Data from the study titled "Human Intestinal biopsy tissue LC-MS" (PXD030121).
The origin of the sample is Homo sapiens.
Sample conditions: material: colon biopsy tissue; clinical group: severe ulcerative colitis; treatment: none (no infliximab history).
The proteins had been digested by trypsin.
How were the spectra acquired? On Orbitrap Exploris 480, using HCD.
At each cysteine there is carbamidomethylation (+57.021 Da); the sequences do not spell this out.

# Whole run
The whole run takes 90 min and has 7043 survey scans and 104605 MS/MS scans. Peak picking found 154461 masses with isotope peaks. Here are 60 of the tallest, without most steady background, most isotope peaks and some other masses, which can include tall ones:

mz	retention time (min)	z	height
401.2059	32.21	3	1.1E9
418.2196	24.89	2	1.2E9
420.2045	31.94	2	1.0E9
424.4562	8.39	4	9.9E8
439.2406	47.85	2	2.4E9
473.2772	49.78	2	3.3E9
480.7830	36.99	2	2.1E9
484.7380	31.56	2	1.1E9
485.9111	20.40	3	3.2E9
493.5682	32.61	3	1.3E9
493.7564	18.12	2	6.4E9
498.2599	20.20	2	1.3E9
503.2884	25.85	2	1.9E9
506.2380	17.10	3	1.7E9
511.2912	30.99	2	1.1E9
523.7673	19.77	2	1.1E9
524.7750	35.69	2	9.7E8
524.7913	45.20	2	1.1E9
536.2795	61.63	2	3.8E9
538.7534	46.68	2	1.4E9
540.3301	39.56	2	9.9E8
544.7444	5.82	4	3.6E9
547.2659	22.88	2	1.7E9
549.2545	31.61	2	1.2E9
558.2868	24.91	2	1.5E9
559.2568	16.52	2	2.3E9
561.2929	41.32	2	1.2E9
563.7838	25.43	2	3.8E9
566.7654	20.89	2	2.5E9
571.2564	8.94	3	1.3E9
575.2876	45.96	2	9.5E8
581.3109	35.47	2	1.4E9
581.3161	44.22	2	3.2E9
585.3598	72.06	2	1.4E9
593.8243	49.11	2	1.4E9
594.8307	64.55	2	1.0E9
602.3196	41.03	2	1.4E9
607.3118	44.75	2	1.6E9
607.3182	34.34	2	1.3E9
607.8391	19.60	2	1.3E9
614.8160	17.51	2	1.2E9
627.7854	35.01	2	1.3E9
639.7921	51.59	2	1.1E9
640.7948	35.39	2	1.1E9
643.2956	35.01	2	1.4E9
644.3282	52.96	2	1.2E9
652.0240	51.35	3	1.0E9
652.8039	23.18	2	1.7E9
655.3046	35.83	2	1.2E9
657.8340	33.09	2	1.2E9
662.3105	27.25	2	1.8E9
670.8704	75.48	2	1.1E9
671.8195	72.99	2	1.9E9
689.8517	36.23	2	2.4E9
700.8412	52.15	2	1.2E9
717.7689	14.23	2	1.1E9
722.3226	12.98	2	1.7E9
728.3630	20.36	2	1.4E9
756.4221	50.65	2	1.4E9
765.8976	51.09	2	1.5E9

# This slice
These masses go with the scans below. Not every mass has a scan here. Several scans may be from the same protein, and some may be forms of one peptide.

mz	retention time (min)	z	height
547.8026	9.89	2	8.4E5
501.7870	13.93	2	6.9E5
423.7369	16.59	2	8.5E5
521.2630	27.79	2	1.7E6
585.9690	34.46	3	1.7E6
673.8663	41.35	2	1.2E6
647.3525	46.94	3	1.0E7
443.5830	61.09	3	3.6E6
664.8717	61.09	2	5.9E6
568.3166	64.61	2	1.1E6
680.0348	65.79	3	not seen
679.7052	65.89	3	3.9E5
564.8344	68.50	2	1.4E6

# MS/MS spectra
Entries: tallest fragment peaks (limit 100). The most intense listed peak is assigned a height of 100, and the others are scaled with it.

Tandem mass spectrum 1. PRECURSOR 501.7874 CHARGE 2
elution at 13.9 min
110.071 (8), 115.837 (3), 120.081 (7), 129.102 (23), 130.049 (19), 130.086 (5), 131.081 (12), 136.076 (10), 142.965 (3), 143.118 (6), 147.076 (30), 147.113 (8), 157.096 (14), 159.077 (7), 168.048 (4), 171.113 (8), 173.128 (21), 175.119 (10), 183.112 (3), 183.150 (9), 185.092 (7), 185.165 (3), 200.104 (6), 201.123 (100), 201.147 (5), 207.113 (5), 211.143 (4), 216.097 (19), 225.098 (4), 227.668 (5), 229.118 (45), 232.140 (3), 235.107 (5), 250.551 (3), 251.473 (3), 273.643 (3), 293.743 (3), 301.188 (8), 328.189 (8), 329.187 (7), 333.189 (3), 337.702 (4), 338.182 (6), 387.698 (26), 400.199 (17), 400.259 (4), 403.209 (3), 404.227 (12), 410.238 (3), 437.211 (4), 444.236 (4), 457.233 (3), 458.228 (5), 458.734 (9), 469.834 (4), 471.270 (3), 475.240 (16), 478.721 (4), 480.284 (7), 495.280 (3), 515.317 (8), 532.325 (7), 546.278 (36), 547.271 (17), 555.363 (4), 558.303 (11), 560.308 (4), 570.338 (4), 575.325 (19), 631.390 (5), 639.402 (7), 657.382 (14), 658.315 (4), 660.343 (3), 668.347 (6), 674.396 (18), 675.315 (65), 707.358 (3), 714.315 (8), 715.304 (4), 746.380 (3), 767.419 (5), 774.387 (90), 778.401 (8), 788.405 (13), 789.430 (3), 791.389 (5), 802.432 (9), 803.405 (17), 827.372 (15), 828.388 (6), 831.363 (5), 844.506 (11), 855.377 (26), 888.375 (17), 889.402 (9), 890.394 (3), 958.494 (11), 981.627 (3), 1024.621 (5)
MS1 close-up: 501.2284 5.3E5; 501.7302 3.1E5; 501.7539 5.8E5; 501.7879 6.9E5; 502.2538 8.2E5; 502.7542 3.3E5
Fragment ions: y1+ 175.12, y2+ 232.14, y3+ 333.19, y4+ 404.23, y5+ 575.33, y6+ 674.40, y6++ 337.70, y8+ 844.51, b2+ 159.08, b3+ 216.10, b4+ 329.19, y5-NH3+ 558.30, b5-H2O+ 410.24, a2+ 131.08, a4+ 301.19
Likeliest peptide: SAGLVK[+43.0058]ATGR, probability 40%
From: Inter-alpha-trypsin inhibitor heavy chain H4 (ITIH4, Q14624), if the peptide is right

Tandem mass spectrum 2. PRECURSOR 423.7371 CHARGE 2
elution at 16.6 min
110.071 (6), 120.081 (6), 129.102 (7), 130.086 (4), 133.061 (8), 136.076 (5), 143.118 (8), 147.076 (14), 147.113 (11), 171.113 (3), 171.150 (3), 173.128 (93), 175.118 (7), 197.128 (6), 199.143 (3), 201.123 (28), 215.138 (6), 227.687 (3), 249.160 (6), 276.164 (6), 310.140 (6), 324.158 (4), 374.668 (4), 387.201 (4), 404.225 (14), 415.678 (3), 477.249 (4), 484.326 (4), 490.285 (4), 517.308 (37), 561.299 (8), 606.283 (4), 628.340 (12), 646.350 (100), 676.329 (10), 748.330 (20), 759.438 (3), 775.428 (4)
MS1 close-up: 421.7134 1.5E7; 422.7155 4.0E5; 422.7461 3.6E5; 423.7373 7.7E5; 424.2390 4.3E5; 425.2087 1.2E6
Fragment ions: y1+ 175.12, y2+ 276.16, y3+ 404.23, y4+ 517.31, y5+ 646.35, y6+ 759.44, b2+ 201.12, y3-NH3+ 387.20, y5-H2O+ 628.34, a2+ 173.13
Likeliest peptide: SLELQTR, probability 99%
From: FYVE, RhoGEF and PH domain-containing protein 3 (FGD3, Q5JSP0)

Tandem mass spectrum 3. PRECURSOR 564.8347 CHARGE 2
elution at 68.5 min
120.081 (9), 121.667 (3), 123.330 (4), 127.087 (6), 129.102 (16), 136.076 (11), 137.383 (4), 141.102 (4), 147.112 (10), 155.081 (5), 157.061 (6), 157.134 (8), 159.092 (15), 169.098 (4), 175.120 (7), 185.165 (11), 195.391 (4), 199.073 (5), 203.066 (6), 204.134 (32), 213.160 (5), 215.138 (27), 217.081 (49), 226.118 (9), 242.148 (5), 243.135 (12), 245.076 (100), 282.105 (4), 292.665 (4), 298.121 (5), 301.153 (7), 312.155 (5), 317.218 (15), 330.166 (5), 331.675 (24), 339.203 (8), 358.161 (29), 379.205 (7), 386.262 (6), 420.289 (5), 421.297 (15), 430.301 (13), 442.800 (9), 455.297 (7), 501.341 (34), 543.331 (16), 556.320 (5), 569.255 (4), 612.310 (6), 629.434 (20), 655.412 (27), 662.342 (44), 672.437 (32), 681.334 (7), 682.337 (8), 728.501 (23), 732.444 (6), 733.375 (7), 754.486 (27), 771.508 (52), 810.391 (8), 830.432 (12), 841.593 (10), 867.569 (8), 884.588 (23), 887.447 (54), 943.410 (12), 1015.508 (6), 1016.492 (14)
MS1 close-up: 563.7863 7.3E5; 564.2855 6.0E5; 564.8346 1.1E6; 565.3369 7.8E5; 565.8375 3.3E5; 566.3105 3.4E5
Fragment ions: y1+ 147.11, y2+ 204.13, y3+ 317.22, y4+ 430.30, y5+ 501.34, y6+ 672.44, y7+ 771.51, y7++ 386.26, y8+ 884.59, y8++ 442.80, b2+ 245.08, b3+ 358.16, y1-H2O+ 129.10, y6-NH3+ 655.41, y7-NH3+ 754.49, y8-NH3+ 867.57, b6-NH3+ 682.34, a2+ 217.08, a3+ 330.17, precursor-NH3++ 556.32, int(IV-CO) 185.17, int(IV) 213.16, int(EI-CO) 215.14, int(EI) 243.14, int(IVK[+43.0058]A) 455.30
Likeliest peptide: DEIVK[+43.0058]ALLGK, probability 90%
From: 26S proteasome non-ATPase regulatory subunit 10 (PSMD10, O75832)

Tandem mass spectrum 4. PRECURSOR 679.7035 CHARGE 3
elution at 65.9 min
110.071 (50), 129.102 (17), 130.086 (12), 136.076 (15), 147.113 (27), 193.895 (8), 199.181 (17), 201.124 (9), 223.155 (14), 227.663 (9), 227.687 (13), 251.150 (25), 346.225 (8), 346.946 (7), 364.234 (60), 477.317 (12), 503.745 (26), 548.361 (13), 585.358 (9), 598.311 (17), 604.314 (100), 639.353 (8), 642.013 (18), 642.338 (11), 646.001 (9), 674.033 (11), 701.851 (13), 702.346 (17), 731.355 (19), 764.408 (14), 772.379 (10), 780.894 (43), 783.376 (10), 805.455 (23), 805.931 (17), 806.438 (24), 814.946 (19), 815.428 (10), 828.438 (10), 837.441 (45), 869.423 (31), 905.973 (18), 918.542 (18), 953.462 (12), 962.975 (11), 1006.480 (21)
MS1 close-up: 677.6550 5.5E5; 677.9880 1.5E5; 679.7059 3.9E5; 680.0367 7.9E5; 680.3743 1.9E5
Fragment ions: y1+ 147.11, y7+ 869.42, y8+ 1006.48, y8++ 503.75, y13++ 780.89, y14++ 837.44, y15++ 905.97, y15+++ 604.31, y16+++ 642.01, b3+ 364.23, b4+ 477.32, b5+ 548.36, b7+ 805.46, b8+ 918.54, b13++ 764.41, b14++ 814.95, y1-H2O+ 129.10, y1-NH3+ 130.09, y13-NH3++ 772.38, y14-H2O++ 828.44, b3-H2O+ 346.23, b14-H2O++ 805.93, b14-NH3++ 806.44, a2+ 199.18, precursor-NH3+++ 674.03, int(LH-CO) 223.16, int(LH) 251.15, immonium H 110.07, immonium Y 136.08
Likeliest peptide: LLHIAQELLHTEETYVK, probability 99%
From: FYVE, RhoGEF and PH domain-containing protein 3 (FGD3, Q5JSP0)

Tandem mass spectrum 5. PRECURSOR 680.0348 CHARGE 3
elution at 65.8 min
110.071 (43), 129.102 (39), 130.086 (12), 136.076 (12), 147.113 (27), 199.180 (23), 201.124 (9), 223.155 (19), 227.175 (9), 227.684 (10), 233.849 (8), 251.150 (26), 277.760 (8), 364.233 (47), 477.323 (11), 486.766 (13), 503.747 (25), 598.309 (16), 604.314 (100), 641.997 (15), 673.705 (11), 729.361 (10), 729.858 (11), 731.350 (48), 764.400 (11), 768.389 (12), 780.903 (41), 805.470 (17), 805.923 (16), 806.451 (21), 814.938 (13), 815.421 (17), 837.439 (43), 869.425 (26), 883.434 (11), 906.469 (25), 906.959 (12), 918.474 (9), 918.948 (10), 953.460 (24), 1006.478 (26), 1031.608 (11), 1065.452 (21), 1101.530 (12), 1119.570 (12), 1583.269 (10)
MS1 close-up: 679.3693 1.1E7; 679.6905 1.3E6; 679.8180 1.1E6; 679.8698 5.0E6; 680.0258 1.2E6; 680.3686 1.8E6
Fragment ions: y1+ 147.11, y6+ 768.39, y7+ 869.43, y8+ 1006.48, y8++ 503.75, y9+ 1119.57, y13++ 780.90, y14++ 837.44, y15+++ 604.31, b2+ 227.18, b3+ 364.23, b4+ 477.32, b7+ 805.47, b9+ 1031.61, b13++ 764.40, b14++ 814.94, y1-H2O+ 129.10, y1-NH3+ 130.09, b14-H2O++ 805.92, a2+ 199.18, precursor-H2O+++ 673.71, int(LH-CO) 223.16, int(LH) 251.15, immonium H 110.07, immonium Y 136.08
Likeliest peptide: LLHIAQELLHTEETYVK as its M+1 isotope, probability 99%
From: FYVE, RhoGEF and PH domain-containing protein 3 (FGD3, Q5JSP0)

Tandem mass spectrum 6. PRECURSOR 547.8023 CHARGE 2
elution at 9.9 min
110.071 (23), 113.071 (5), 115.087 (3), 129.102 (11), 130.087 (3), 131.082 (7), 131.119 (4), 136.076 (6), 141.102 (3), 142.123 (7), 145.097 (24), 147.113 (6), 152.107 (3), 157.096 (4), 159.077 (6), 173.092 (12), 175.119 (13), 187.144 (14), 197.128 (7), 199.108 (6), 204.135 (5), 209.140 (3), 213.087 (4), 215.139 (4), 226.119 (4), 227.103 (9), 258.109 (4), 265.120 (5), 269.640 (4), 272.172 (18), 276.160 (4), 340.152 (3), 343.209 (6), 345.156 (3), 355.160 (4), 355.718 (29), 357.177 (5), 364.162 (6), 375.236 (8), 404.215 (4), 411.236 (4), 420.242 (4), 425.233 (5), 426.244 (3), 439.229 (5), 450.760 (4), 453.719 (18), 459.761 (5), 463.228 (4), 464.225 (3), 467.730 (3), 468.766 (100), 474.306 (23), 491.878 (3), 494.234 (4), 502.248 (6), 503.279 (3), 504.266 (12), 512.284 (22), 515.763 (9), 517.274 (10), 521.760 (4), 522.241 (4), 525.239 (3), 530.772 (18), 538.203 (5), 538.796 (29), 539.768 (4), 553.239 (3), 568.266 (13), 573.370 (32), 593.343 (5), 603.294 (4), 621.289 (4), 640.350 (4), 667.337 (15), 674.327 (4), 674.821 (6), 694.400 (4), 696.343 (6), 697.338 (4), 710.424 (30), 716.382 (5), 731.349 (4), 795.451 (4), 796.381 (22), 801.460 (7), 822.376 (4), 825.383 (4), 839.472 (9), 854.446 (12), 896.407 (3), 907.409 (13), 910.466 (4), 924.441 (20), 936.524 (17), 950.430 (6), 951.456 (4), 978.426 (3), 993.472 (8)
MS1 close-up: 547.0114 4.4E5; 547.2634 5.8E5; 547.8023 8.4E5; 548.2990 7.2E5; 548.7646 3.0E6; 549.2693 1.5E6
Fragment ions: y1+ 175.12, y3+ 375.24, y4+ 474.31, y5+ 573.37, y6+ 710.42, y6++ 355.72, y7+ 839.47, y7++ 420.24, y8+ 936.52, y8++ 468.77, y9++ 512.28, b2+ 159.08, b6+ 621.29, y7-H2O++ 411.24, y8-H2O++ 459.76, y9-H2O++ 503.28, b6-H2O+ 603.29, a2+ 131.08, precursor-H2O++ 538.80, int(PE-CO) 199.11, int(PE) 227.10, int(PEH) 364.16, int(PEHV) 463.23, immonium H 110.07
Likeliest peptide: ASPEHVVVTR, probability 99%
From: Inter-alpha-trypsin inhibitor heavy chain H4 (ITIH4, Q14624)

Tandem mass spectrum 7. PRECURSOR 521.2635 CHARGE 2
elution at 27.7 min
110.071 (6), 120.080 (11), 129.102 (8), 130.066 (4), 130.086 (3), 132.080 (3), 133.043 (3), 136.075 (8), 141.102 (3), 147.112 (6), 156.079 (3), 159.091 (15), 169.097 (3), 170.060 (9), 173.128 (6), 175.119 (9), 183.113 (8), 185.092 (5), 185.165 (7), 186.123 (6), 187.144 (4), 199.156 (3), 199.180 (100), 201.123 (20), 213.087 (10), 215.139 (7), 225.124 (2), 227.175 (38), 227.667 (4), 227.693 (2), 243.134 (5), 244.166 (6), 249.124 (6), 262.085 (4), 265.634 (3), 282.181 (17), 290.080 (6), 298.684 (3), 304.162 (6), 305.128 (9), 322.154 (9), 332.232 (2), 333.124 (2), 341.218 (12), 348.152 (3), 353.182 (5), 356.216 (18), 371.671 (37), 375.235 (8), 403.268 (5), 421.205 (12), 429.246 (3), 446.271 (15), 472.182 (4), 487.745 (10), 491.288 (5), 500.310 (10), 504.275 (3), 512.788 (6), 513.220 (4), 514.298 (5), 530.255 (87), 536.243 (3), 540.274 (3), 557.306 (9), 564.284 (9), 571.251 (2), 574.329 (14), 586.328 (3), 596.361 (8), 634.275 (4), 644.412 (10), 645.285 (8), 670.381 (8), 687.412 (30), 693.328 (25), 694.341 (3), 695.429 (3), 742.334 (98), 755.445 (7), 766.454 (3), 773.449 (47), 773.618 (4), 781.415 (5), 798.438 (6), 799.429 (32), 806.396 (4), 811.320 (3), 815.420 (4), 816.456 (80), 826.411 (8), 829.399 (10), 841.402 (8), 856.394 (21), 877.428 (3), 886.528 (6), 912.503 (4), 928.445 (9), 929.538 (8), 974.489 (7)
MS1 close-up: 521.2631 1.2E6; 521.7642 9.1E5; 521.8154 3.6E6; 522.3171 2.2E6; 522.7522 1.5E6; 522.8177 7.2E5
Fragment ions: y1+ 175.12, y2+ 304.16, y4+ 530.26, y4++ 265.63, y5+ 645.29, y6+ 742.33, y6++ 371.67, y7+ 841.40, y7++ 421.21, y8+ 928.45, b2+ 201.12, b2-H2O+ 183.11, b3-H2O+ 282.18, a2+ 173.13
Likeliest peptide: LSVPDPEER, probability 99%
From: FYVE, RhoGEF and PH domain-containing protein 3 (FGD3, Q5JSP0)

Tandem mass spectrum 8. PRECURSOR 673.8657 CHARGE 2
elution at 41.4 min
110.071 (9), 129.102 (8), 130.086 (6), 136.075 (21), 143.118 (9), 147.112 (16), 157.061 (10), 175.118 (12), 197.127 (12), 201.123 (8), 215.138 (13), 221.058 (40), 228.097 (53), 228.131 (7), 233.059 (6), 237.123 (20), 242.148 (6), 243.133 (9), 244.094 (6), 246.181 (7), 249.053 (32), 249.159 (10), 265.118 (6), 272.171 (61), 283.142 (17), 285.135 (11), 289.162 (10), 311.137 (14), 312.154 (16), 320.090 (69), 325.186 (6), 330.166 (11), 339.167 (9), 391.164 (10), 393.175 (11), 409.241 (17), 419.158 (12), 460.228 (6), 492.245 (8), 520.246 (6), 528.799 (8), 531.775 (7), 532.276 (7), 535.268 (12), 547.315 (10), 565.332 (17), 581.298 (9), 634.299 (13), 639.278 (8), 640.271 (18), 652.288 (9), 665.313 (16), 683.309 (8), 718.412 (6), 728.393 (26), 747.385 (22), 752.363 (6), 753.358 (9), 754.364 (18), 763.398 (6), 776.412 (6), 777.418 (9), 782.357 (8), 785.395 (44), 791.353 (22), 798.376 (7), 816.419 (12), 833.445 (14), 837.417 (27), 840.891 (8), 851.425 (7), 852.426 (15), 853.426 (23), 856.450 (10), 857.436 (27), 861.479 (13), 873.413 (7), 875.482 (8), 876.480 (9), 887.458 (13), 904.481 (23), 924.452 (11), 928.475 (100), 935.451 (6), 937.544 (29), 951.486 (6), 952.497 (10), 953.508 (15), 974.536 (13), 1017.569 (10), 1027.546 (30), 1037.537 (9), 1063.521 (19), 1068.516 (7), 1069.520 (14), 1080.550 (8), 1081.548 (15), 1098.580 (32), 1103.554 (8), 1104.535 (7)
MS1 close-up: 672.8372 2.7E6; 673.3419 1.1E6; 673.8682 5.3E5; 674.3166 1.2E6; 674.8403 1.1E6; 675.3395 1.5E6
Fragment ions: y1+ 175.12, y5+ 547.32, y6+ 718.41, y7+ 833.45, y8+ 904.48, y9+ 1017.57, b3+ 330.17, b8+ 887.46, y7-NH3+ 816.42, b3-H2O+ 312.15
Likeliest peptide: ESILADK[+43.0058]SLATR, probability 40%
From: 26S proteasome non-ATPase regulatory subunit 10 (PSMD10, O75832), if the peptide is right

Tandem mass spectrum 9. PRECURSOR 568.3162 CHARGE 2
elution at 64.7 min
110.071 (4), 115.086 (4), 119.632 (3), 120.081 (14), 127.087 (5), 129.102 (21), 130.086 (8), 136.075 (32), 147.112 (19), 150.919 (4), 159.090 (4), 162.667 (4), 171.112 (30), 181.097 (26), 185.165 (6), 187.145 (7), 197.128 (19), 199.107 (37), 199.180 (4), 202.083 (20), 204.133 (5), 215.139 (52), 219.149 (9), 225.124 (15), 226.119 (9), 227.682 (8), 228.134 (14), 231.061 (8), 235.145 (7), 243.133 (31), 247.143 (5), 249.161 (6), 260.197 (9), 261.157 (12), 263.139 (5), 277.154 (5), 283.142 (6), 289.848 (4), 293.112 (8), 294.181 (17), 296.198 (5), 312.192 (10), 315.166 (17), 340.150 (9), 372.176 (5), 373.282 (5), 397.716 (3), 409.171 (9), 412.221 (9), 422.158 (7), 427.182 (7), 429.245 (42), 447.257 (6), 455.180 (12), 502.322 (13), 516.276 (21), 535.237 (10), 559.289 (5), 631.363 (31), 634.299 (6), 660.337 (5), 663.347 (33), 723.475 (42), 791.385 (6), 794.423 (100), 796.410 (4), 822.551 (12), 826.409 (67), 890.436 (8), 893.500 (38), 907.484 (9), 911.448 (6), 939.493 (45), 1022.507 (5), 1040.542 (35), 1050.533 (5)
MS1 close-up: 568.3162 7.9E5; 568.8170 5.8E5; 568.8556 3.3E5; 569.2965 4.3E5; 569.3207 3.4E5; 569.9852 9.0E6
Fragment ions: y1+ 147.11, y2+ 260.20, y3+ 373.28, y4+ 502.32, y5+ 631.36, y6+ 794.42, y6++ 397.72, y7+ 893.50, y7++ 447.26, b2+ 243.13, b5+ 634.30, y1-H2O+ 129.10, y1-NH3+ 130.09, b2-H2O+ 225.12, a2+ 215.14, int(EEL) 372.18, int(YEEL) 535.24, immonium Y 136.08
Likeliest peptide: ELVYEELLK, probability 99%
From: Inter-alpha-trypsin inhibitor heavy chain H4 (ITIH4, Q14624)

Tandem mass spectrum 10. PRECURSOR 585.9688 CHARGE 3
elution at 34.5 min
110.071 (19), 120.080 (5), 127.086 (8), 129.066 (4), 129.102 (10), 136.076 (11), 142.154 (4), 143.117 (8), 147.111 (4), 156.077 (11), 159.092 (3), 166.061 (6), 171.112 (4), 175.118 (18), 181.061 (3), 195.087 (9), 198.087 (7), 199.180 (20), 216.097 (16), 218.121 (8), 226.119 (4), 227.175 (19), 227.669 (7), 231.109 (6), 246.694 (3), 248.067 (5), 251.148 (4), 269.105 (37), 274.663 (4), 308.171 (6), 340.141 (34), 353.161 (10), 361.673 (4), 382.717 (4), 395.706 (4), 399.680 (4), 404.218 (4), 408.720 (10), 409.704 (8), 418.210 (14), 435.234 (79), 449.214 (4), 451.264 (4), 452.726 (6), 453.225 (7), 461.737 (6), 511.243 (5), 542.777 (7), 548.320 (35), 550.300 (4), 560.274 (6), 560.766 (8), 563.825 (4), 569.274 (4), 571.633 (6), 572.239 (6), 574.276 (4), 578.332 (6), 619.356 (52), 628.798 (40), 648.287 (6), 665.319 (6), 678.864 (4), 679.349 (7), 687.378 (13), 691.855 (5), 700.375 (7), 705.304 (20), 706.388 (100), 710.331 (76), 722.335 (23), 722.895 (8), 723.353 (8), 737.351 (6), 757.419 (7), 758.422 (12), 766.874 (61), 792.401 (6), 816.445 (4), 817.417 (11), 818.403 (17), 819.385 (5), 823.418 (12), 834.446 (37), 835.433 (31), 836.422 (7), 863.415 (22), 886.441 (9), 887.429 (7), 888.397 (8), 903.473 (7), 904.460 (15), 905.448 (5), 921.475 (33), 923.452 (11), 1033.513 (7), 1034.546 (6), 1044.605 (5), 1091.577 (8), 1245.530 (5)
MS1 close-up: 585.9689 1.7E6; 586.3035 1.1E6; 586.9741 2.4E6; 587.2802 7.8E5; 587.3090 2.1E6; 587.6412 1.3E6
Fragment ions: y1+ 175.12, y3+ 435.23, y3++ 218.12, y4+ 548.32, y4++ 274.66, y5+ 619.36, y6+ 706.39, y7+ 834.45, y8+ 921.48, y9+ 1034.55, y10+ 1091.58, b2+ 269.11, b3+ 340.14, b6+ 665.32, b7+ 722.34, b7++ 361.67, b8+ 835.43, b8++ 418.21, b9++ 461.74, b11++ 569.27, y7-H2O+ 816.45, y7-H2O++ 408.72, y8-H2O+ 903.47, y13-NH3++ 700.38, b6-NH3+ 648.29, b7-NH3+ 705.30, b7-NH3++ 353.16, b8-H2O+ 817.42, b8-NH3+ 818.40, b8-NH3++ 409.70, b9-H2O+ 904.46, b9-H2O++ 452.73, b9-NH3++ 453.23, b11-H2O++ 560.27, b11-NH3++ 560.77, int(GL-CO) 143.12, int(GL) 171.11, int(SQ-H2O) 198.09, int(SQ) 216.10, int(APG) 226.12, immonium H 110.07, immonium Y 136.08
Likeliest peptide: MHAPGK[+43.0058]GLSQSALPYR, probability 90%
From: Small ribosomal subunit protein uS15 (RPS13, P62277)

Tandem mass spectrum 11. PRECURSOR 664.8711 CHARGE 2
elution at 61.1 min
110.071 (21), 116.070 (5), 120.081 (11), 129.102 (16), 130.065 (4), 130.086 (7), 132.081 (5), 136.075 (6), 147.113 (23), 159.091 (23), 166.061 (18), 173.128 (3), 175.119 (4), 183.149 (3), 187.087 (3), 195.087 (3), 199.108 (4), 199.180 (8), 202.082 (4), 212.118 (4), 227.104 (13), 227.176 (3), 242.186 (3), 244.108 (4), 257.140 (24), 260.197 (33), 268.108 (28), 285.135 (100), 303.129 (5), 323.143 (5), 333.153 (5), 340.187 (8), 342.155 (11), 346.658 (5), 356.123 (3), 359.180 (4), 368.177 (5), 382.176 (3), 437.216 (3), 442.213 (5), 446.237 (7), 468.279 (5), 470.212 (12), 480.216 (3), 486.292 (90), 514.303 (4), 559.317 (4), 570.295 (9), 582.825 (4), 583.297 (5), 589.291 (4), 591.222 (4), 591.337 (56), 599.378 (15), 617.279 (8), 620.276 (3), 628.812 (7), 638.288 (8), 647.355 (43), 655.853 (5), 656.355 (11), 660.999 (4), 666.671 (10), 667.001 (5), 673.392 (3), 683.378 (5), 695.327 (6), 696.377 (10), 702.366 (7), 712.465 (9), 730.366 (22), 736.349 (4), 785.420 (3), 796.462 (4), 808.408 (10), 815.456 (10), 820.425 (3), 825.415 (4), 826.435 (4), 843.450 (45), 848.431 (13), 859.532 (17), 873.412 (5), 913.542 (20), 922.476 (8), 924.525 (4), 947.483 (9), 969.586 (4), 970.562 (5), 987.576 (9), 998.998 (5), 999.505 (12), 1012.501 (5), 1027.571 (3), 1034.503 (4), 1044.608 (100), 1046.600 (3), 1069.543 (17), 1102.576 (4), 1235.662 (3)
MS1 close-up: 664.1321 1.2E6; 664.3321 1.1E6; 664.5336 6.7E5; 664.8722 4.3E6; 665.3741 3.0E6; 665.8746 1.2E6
Fragment ions: y1+ 147.11, y2+ 260.20, y4+ 486.29, y5+ 599.38, y6+ 712.47, y7+ 859.53, y8+ 987.58, y9+ 1044.61, y10++ 591.34, b2+ 285.14, b3+ 342.16, b4+ 470.21, b5+ 617.28, b6+ 730.37, b7+ 843.45, b9+ 1069.54, y1-H2O+ 129.10, y1-NH3+ 130.09, y2-H2O+ 242.19, y4-H2O+ 468.28, y8-H2O+ 969.59, y8-NH3+ 970.56, y9-NH3+ 1027.57, y10-NH3++ 582.83, a2+ 257.14, a5+ 589.29, a7+ 815.46, precursor-NH3++ 656.36, int(HG) 195.09, int(PE-CO) 199.11, int(LL-CO) 199.18, int(PE) 227.10, int(LL) 227.18, int(GQF) 333.15, int(LPE) 340.19, int(GQFL) 446.24, immonium H 110.07, immonium F 120.08
Likeliest peptide: FHGQFLLPELK, probability 99%
From: FYVE, RhoGEF and PH domain-containing protein 3 (FGD3, Q5JSP0)

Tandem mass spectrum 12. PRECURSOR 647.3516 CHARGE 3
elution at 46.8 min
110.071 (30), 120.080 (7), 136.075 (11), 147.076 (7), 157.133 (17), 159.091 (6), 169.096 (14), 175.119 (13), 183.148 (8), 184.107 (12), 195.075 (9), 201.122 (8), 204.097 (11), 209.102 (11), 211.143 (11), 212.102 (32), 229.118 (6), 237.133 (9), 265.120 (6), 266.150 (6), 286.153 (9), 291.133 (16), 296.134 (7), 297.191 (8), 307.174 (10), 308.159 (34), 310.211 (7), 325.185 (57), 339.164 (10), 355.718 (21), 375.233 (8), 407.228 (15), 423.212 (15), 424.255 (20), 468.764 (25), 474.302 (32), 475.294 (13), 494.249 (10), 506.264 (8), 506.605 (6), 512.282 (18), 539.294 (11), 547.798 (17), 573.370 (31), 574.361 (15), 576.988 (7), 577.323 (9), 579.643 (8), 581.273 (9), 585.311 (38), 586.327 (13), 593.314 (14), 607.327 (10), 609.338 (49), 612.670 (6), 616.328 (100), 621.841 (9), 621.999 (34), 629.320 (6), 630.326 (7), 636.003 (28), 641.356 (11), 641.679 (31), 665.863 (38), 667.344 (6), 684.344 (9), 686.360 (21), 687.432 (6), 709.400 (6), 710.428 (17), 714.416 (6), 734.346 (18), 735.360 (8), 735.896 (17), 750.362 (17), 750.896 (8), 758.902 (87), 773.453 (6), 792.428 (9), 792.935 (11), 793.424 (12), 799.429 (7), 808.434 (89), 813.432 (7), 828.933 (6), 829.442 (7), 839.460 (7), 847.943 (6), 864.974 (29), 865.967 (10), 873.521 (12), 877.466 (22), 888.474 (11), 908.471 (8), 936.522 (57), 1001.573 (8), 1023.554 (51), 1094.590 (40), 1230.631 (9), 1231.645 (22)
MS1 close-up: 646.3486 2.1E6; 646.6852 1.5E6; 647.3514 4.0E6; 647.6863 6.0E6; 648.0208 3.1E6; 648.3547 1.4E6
Against scan 6, this peptide measures about 845.44 Da heavier. The peaks in common include scan 6's y3+, y4+, y5+, y6+, y6++, y8+, y8++ and y9++.
Fragment ions: y1+ 175.12, y3+ 375.23, y4+ 474.30, y5+ 573.37, y6+ 710.43, y6++ 355.72, y8+ 936.52, y8++ 468.76, y9+ 1023.55, y9++ 512.28, y10+ 1094.59, y10++ 547.80, y11+ 1231.65, y11++ 616.33, y12++ 665.86, y13++ 758.90, y14++ 808.43, y14+++ 539.29, y15++ 864.97, y15+++ 576.99, y16+++ 609.34, b2+ 212.10, b3+ 325.19, b4+ 424.26, b6+ 709.40, b11+ 1230.63, b12++ 684.34, y11-H2O++ 607.33, y14-H2O++ 799.43, b2-NH3+ 195.08, b3-H2O+ 307.17, b3-NH3+ 308.16, b4-NH3+ 407.23, b9-NH3++ 494.25, a2+ 184.11, a3+ 297.19, precursor-NH3+++ 641.68, int(PL-CO) 183.15, int(VT) 201.12, int(HA) 209.10, int(PL) 211.14, int(VH) 237.13, int(VW) 286.15, int(HAS) 296.13, int(PLV) 310.21, int(WVH) 423.21, immonium H 110.07, immonium W 159.09, y15+++ iso1 577.32
Likeliest peptide: NPLVWVHASPEHVVVTR, probability 99%
From: Inter-alpha-trypsin inhibitor heavy chain H4 (ITIH4, Q14624)

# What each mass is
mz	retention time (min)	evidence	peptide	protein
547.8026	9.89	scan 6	ASPEHVVVTR	ITIH4
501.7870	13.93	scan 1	SAGLVK[+43.0058]ATGR (only a guess)	ITIH4, if the peptide is right
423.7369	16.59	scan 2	SLELQTR	FGD3
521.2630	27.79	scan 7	LSVPDPEER	FGD3
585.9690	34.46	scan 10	MHAPGK[+43.0058]GLSQSALPYR	RPS13
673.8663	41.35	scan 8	ESILADK[+43.0058]SLATR (only a guess)	PSMD10, if the peptide is right
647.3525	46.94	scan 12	NPLVWVHASPEHVVVTR	ITIH4
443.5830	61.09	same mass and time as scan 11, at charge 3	FHGQFLLPELK	FGD3
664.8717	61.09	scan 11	FHGQFLLPELK	FGD3
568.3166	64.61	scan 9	ELVYEELLK	ITIH4
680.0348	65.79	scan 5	LLHIAQELLHTEETYVK as its M+1 isotope	FGD3
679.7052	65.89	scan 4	LLHIAQELLHTEETYVK	FGD3
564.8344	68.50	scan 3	DEIVK[+43.0058]ALLGK	PSMD10

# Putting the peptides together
- Scans 2, 4, 5, 7 and 11: 4 peptides of FYVE, RhoGEF and PH domain-containing protein 3 (FGD3, Q5JSP0). These scans cover residues 158-174, 210-220, 446-452 and 657-665 of its 725 residues.
- Scans 6, 9 and 12: 3 peptides of Inter-alpha-trypsin inhibitor heavy chain H4 (ITIH4, Q14624). These scans cover residues 143-151 and 789-805 of its 930 residues. Scan 1 may belong here too.